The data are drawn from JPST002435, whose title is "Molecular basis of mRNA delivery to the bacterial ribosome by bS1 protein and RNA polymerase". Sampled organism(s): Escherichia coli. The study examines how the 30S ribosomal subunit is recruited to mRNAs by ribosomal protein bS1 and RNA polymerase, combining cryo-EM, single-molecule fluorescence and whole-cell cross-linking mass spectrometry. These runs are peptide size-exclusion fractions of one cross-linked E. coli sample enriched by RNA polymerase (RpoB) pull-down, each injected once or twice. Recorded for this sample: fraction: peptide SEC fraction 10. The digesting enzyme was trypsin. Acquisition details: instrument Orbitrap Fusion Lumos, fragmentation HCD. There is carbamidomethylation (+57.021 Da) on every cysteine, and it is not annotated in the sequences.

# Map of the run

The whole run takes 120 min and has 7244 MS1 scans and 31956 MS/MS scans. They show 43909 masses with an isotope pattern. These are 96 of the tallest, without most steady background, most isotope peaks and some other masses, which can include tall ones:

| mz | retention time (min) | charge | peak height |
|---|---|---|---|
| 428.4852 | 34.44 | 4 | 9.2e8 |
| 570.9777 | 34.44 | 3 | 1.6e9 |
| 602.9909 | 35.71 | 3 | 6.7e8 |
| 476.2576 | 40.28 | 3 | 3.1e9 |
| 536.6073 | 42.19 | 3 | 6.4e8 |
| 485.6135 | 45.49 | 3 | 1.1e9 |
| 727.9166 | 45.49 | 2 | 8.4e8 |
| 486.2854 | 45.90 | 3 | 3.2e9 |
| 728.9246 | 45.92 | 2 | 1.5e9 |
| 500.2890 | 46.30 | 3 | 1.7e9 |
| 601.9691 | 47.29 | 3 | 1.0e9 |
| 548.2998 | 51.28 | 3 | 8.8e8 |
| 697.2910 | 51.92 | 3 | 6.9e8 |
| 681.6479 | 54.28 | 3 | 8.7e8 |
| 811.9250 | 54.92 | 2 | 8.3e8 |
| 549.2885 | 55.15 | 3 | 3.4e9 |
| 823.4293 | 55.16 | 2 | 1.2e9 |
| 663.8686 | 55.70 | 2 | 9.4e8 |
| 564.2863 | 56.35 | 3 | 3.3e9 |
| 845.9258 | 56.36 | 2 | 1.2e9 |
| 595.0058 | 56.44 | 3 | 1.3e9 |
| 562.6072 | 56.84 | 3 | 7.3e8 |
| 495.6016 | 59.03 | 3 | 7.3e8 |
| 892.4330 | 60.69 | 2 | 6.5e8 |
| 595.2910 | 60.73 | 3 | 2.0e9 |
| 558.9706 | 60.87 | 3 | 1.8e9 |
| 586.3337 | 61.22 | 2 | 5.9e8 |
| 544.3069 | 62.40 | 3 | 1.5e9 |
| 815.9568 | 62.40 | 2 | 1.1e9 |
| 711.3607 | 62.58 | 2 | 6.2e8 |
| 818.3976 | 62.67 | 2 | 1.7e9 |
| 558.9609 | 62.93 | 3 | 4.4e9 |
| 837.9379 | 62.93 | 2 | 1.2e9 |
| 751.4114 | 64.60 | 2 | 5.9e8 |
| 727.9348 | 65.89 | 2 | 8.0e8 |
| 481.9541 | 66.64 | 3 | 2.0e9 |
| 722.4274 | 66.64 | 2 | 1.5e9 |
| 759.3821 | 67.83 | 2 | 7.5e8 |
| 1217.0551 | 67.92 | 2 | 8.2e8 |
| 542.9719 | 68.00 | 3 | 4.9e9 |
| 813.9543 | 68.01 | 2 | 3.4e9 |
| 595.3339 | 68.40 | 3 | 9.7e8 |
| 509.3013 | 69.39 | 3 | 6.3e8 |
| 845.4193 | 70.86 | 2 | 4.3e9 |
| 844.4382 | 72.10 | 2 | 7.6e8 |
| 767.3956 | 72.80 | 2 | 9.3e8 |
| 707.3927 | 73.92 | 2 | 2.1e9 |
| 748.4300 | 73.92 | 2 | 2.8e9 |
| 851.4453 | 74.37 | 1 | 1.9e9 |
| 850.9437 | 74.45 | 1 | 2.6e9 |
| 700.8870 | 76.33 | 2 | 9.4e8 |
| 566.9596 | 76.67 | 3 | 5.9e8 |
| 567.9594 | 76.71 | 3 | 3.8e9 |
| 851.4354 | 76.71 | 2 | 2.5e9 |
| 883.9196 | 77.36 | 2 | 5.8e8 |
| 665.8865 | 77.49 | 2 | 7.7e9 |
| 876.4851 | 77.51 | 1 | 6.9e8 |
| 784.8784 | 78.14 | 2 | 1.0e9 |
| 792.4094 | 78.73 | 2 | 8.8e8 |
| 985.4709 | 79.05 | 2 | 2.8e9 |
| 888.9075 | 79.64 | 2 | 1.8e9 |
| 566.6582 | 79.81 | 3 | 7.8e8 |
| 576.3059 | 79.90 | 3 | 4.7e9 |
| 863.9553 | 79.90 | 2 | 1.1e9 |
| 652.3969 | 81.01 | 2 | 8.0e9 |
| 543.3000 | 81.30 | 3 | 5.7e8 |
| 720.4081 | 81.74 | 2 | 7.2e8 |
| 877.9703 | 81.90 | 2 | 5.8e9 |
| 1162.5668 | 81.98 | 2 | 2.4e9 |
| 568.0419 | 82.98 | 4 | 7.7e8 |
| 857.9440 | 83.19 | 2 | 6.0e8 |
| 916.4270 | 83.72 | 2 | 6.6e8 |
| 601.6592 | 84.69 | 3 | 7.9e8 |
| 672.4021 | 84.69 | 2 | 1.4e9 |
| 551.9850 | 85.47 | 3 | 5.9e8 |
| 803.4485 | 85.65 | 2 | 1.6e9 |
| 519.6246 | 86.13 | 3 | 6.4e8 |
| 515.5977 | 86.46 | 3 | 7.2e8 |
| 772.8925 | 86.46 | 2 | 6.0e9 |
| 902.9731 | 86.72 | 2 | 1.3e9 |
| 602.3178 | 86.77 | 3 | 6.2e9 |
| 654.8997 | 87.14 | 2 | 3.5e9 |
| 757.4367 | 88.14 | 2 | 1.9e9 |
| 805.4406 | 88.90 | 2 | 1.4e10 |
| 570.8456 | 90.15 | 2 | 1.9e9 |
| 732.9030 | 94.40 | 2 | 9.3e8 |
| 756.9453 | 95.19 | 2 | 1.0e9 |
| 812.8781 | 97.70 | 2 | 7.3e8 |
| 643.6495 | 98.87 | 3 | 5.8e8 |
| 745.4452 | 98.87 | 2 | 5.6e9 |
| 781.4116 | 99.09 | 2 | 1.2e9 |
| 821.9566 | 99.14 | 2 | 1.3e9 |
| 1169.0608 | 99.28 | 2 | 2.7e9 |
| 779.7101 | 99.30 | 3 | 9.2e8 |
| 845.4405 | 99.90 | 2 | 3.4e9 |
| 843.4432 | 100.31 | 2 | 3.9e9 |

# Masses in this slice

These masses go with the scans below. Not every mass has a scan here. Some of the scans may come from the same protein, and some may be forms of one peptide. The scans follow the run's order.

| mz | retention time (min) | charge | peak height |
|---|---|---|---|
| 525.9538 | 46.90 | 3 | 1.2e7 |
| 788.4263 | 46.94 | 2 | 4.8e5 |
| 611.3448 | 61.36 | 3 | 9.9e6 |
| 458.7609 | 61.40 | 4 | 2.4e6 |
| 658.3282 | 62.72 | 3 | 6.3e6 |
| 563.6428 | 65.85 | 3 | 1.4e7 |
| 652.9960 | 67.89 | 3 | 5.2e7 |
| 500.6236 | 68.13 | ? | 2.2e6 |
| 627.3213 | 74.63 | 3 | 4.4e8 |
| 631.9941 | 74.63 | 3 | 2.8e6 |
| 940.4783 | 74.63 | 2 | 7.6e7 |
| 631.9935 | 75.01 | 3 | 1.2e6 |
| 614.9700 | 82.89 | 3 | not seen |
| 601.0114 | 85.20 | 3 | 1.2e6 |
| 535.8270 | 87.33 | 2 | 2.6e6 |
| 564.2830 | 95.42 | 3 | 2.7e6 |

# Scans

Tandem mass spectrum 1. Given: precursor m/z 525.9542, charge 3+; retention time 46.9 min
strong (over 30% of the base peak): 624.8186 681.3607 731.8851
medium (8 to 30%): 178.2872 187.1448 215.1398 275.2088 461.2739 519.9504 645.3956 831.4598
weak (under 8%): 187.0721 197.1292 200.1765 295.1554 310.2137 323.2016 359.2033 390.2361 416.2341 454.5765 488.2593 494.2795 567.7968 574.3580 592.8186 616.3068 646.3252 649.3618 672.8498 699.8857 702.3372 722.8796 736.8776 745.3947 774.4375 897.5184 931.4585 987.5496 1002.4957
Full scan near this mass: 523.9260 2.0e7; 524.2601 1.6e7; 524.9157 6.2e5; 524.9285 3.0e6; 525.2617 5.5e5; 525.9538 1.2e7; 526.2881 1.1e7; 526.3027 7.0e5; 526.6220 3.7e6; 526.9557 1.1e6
Peak identities: internal GE at 187.0721 | a2 at 187.1448 | b2-H2O at 197.1292 | b2 at 215.1398 | y2 at 275.2088 | b3-H2O at 310.2137 | y6(2+) at 323.2016 | y3 at 390.2361 | y8(2+) at 416.2341 | y13(3+) at 454.5765 | y4 at 461.2739 | y14(3+) at 488.2593 | y10(2+) at 494.2795 | prec-H2O(3+) at 519.9504 | y11(2+) at 567.7968 | y5 at 574.3580 | y12-CH4SO(2+) at 592.8186 | y12-NH3(2+) at 616.3068 | y12(2+) at 624.8186 | y6 at 645.3956 | b6 at 646.3252 | y13-CH4SO(2+) at 649.3618 | y13-NH3(2+) at 672.8498 | y13(2+) at 681.3607 | y14-CH4SO(2+) at 699.8857 | y14-H2O(2+) at 722.8796 | y14(2+) at 731.8851 | b7 at 745.3947 | y7 at 774.4375 | y8 at 831.4598 | b9 at 931.4585 | y10 at 987.5496 | b10 at 1002.4957
Peptide matches:
1. ITLNM[Oxidation]GVGEAIADKK: 99%

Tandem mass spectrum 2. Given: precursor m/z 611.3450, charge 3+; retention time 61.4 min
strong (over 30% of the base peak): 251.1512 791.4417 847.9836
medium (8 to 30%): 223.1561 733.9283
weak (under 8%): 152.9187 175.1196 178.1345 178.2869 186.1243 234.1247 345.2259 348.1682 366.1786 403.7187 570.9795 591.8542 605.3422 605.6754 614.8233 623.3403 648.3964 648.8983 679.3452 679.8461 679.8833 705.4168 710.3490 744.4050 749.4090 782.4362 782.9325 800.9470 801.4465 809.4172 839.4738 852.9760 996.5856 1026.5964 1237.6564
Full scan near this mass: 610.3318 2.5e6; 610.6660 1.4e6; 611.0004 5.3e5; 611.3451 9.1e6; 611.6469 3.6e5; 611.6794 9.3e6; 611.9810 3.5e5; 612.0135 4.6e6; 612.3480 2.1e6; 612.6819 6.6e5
Peak identities: y1 at 175.1196 | a2 at 223.1561 | b2 at 251.1512 | y3 at 345.2259 | b3-H2O at 348.1682 | b3 at 366.1786 | b7(2+) at 403.7187 | y10(2+) at 591.8542 | prec-H2O(3+) at 605.3422 | prec-NH3(3+) at 605.6754 | b11-NH3(2+) at 614.8233 | b11(2+) at 623.3403 | y11(2+) at 648.3964 | y11(2+) iso1 at 648.8983 | b12(2+) at 679.8833 | y12(2+) at 705.4168 | y13(2+) at 733.9283 | b13(2+) at 744.4050 | y14-H2O(2+) at 782.4362 | y14-NH3(2+) at 782.9325 | y14(2+) at 791.4417 | b14(2+) at 800.9470 | b14(2+) iso1 at 801.4465 | y15-NH3(2+) at 839.4738 | y15(2+) at 847.9836 | y9 at 1026.5964
Peptide matches:
1. HLDGNIRPQTILELGR: 99%

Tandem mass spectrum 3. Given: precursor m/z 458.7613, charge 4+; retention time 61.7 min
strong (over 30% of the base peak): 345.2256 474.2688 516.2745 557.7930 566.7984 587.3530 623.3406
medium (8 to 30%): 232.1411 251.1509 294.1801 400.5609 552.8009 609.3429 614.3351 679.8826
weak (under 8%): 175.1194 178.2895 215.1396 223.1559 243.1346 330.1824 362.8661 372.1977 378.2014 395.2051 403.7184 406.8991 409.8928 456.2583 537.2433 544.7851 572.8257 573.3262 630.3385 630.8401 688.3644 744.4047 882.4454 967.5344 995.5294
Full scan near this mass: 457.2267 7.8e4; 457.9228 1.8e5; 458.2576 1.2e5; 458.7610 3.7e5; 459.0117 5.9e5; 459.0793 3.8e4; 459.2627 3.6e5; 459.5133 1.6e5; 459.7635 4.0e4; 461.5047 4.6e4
Same neutral mass as scan 2, in a different charge state and at about the same time. Shared peaks include scan 2's b2, b7(2+), b11(2+), b12(2+), b13(2+), y1 and y3.
Peak identities: y1 at 175.1194 | internal TI at 215.1396 | a2 at 223.1559 | y2 at 232.1411 | internal LE at 243.1346 | b2 at 251.1509 | y5(2+) at 294.1801 | y3 at 345.2256 | b10(3+) at 378.2014 | b7-NH3(2+) at 395.2051 | b7(2+) at 403.7184 | y4-H2O at 456.2583 | y4 at 474.2688 | b9(2+) at 516.2745 | b5 at 537.2433 | b10-H2O(2+) at 557.7930 | b10(2+) at 566.7984 | y5 at 587.3530 | b11-H2O(2+) at 614.3351 | b11(2+) at 623.3406 | b12(2+) at 679.8826 | b13(2+) at 744.4047
Peptide matches:
1. HLDGNIRPQTILELGR: 99%

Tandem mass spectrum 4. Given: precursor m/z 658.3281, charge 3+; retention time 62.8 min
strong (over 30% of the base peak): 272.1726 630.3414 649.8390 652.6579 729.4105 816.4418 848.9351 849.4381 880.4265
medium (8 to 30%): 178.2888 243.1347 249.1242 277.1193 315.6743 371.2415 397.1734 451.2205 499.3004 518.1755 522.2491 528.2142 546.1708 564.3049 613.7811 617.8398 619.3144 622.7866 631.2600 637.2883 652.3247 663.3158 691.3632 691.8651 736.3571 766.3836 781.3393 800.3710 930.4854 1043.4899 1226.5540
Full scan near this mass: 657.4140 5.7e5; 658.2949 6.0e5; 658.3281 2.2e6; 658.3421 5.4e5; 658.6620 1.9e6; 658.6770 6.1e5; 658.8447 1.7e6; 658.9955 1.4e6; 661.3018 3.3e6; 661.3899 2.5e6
Peak identities: internal EF-CO at 249.1242 | y2 at 272.1726 | internal EF at 277.1193 | y5(2+) at 315.6743 | y3 at 371.2415 | y4 at 499.3004 | b8(2+) at 522.2491 | b10-H2O(2+) at 613.7811 | b5 at 619.3144 | b10(2+) at 622.7866 | y5 at 630.3414 | prec-H2O(3+) at 652.3247 | prec-NH3(3+) at 652.6579 | b11-H2O(2+) at 663.3158 | y6 at 729.4105 | b6 at 766.3836 | y7 at 816.4418 | b7 at 880.4265 | y8 at 930.4854 | b8 at 1043.4899 | b10-H2O at 1226.5540
Peptide matches:
1. KLM[Oxidation]TEFNYNSVMQVPR: 99%

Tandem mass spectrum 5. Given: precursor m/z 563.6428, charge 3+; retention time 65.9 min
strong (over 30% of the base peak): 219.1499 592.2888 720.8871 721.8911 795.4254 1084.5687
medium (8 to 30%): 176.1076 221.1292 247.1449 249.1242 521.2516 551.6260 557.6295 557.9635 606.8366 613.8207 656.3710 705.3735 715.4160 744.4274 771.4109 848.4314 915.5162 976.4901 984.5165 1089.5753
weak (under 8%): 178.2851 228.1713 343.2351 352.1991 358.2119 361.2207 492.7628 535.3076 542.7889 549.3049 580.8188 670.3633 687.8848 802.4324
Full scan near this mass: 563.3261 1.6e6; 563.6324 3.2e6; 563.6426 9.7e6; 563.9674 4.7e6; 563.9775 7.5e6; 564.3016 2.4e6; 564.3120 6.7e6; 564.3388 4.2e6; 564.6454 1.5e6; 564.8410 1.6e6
Peak identities: nothing assigned
Peptide matches: no peptide assigned

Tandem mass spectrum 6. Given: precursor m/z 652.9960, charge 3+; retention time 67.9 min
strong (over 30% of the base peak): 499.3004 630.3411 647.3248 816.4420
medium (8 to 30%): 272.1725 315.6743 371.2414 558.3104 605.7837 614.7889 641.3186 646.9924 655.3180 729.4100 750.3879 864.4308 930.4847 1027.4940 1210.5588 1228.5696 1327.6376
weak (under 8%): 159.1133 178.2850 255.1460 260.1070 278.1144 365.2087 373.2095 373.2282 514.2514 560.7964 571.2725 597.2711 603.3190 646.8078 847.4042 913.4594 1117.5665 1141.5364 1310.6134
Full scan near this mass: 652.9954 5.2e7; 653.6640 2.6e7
Against scan 4, this peptide measures about 16.00 Da lighter. Shared peaks include that scan's y2, y3, y4, y5, y5(2+), y6, y7 and y8. Shifted by that mass, divided by the ion's charge: scan 4's b5 to 603.3190, b6 to 750.3879, b7 to 864.4308, b8 to 1027.4940, b8(2+) to 514.2514.
Peak identities: y2-NH3 at 255.1460 | internal MQ at 260.1070 | y2 at 272.1725 | internal NY at 278.1144 | y5(2+) at 315.6743 | y6(2+) at 365.2087 | y3 at 371.2414 | b3 at 373.2282 | y4 at 499.3004 | b8(2+) at 514.2514 | b9(2+) at 571.2725 | b5 at 603.3190 | b10-H2O(2+) at 605.7837 | b10(2+) at 614.7889 | y5 at 630.3411 | prec-H2O(3+) at 646.9924 | prec-NH3(3+) at 647.3248 | b11-H2O(2+) at 655.3180 | y6 at 729.4100 | b6 at 750.3879 | y7 at 816.4420 | b7-NH3 at 847.4042 | b7 at 864.4308 | y8-NH3 at 913.4594 | y8 at 930.4847 | b8 at 1027.4940 | b9 at 1141.5364 | b10-H2O at 1210.5588 | b10 at 1228.5696 | b11-NH3 at 1310.6134 | b11 at 1327.6376
Peptide matches:
1. KLMTEFNYNSVMQVPR: 99%

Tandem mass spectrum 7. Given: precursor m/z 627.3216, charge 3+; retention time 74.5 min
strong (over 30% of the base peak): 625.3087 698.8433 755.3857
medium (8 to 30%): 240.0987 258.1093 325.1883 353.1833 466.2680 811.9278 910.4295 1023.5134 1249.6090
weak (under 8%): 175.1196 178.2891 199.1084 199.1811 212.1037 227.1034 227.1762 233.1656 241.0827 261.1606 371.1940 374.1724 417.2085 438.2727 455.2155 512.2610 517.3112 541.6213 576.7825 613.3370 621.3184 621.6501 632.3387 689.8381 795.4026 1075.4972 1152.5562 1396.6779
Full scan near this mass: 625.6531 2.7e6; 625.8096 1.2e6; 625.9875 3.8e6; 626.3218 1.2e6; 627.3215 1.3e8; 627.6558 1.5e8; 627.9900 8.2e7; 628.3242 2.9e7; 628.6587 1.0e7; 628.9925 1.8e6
Peak identities: y1 at 175.1196 | internal PE-CO at 199.1084 | internal II-CO at 199.1811 | internal PE at 227.1034 | internal II at 227.1762 | internal IF-CO at 233.1656 | b2-H2O at 240.0987 | b2-NH3 at 241.0827 | b2 at 258.1093 | internal IF at 261.1606 | b3-H2O at 353.1833 | b3 at 371.1940 | internal FPE at 374.1724 | internal PEID at 455.2155 | b4-H2O at 466.2680 | y8(2+) at 512.2610 | y4 at 517.3112 | y13(3+) at 541.6213 | y9(2+) at 576.7825 | b5-H2O at 613.3370 | prec-H2O(3+) at 621.3184 | prec-NH3(3+) at 621.6501 | y10(2+) at 625.3087 | y5 at 632.3387 | y11-H2O(2+) at 689.8381 | y11(2+) at 698.8433 | y12(2+) at 755.3857 | y6 at 795.4026 | y13(2+) at 811.9278 | y7 at 910.4295 | y8 at 1023.5134 | y9 at 1152.5562 | y10 at 1249.6090 | y11 at 1396.6779
Peptide matches:
1. EQIIFPEIDYDKVDR: 99%

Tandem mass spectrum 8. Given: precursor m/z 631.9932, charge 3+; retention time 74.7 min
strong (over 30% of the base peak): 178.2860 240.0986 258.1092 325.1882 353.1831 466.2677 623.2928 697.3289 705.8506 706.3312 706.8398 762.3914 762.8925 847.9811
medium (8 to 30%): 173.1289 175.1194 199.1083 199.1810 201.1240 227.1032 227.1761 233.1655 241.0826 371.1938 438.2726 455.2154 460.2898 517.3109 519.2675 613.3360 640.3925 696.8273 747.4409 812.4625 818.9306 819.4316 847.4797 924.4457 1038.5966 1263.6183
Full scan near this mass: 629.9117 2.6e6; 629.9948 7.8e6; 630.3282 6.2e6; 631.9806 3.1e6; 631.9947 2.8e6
Peak identities: nothing assigned
Peptide matches: unidentified

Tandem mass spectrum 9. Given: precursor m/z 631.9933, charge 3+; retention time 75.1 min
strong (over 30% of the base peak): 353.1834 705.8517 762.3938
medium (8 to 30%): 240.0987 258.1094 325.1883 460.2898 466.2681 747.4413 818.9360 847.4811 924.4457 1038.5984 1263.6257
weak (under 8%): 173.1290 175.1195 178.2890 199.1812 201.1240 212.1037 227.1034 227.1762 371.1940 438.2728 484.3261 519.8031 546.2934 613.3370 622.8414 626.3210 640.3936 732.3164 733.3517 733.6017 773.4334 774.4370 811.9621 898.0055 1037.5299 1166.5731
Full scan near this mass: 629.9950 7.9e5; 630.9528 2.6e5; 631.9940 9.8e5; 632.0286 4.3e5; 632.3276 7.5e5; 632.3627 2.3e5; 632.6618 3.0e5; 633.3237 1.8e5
Peak identities: nothing assigned
Peptide matches: none found

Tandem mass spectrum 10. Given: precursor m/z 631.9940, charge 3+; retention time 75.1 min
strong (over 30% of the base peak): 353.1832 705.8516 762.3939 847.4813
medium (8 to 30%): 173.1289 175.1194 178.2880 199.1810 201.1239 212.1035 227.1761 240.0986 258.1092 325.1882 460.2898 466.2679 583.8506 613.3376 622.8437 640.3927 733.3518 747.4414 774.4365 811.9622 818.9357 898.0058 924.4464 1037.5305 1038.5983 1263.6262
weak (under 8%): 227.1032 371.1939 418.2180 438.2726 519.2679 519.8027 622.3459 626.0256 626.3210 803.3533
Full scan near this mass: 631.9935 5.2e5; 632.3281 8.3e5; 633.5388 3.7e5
Peak identities: nothing assigned
Peptide matches: not identified

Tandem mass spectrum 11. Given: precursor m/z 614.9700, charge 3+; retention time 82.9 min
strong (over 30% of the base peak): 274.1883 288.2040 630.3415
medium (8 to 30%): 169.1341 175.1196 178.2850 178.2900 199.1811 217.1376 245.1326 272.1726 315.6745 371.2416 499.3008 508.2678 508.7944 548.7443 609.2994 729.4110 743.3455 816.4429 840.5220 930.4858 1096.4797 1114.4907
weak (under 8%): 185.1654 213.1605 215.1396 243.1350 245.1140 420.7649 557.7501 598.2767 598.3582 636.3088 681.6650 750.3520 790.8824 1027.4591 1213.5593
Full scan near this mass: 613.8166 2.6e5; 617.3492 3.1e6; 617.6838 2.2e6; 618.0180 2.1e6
Against scan 6, this peptide measures about 114.08 Da lighter. The peaks in common include scan 6's y2, y3, y4, y5, y5(2+), y6, y7 and y8. Moved by the same mass: scan 6's b6 to 636.3088 (b5 here), b7 to 750.3520 (b6 here), b9 to 1027.4591 (b8 here), b10 to 1114.4907 (b9 here), b11 to 1213.5593 (b10 here).
Peak identities: y1 at 175.1196 | a2 at 217.1376 | internal TE[Methyl] at 245.1140 | b2 at 245.1326 | y2 at 272.1726 | y5(2+) at 315.6745 | y3 at 371.2416 | y4 at 499.3008 | prec-NH3(3+) at 609.2994 | y5 at 630.3415 | b5 at 636.3088 | y6 at 729.4110 | b6 at 750.3520 | y13-H2O(2+) at 790.8824 | y7 at 816.4429 | y8 at 930.4858 | b8 at 1027.4591 | b9-H2O at 1096.4797 | b9 at 1114.4907 | b10 at 1213.5593
Peptide matches:
1. LMTE[Methyl]FNYNSVMQVPR: 85%

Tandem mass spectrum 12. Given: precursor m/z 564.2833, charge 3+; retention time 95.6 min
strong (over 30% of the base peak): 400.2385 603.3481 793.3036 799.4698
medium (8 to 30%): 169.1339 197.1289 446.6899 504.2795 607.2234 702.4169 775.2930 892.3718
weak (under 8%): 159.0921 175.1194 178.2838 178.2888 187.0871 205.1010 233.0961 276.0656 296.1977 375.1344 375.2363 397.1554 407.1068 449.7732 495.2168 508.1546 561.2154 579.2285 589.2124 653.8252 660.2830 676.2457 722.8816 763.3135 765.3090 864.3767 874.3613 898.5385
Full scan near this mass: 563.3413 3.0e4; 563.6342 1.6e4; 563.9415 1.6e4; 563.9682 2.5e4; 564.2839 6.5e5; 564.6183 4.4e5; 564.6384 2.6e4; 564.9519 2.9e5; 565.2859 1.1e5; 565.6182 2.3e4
Peak identities: imm. W at 159.0921 | internal VP-CO at 169.1339 | y1 at 175.1194 | internal VP at 197.1289 | a2 at 205.1010 | b2 at 233.0961 | internal CD at 276.0656 | internal VPV at 296.1977 | internal CDV at 375.1344 | y3 at 375.2363 | y7(2+) at 400.2385 | internal MCD at 407.1068 | y8(2+) at 449.7732 | y4 at 504.2795 | b4 at 508.1546 | internal CDVW at 561.2154 | a5 at 579.2285 | b5-H2O at 589.2124 | y5 at 603.3481 | b5 at 607.2234 | y6 at 702.4169 | a6 at 765.3090 | b6-H2O at 775.2930 | b6 at 793.3036 | y7 at 799.4698 | a7 at 864.3767 | b7-H2O at 874.3613 | b7 at 892.3718 | y8 at 898.5385
Peptide matches:
1. TMCDVWVPVVESLR: 99%

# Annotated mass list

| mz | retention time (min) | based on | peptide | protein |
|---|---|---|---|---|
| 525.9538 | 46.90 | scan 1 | ITLNM[Oxidation]GVGEAIADKK | rplE |
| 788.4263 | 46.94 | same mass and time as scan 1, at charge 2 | ITLNM[Oxidation]GVGEAIADKK | rplE |
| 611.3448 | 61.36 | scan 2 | HLDGNIRPQTILELGR | add |
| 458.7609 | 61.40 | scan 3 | HLDGNIRPQTILELGR | add |
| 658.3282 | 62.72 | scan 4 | KLM[Oxidation]TEFNYNSVMQVPR | rplE |
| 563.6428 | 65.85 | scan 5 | no label | - |
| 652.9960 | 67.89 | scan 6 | KLMTEFNYNSVMQVPR | rplE |
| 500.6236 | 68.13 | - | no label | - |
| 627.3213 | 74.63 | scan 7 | EQIIFPEIDYDKVDR | rplE |
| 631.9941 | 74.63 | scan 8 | no label | - |
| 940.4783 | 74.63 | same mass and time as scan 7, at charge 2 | EQIIFPEIDYDKVDR | rplE |
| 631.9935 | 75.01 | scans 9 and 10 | no label | - |
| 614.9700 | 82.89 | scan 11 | LMTE[Methyl]FNYNSVMQVPR | rplE |
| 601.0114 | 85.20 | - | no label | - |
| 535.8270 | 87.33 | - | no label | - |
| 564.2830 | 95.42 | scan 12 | TMCDVWVPVVESLR | dhaL |

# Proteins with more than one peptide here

- Scans 1, 4, 6, 7 and 11: 4 peptides of Large ribosomal subunit protein uL5 (rplE, P62401). These scans cover residues 15-30, 34-48 and 134-148 of its 179 residues.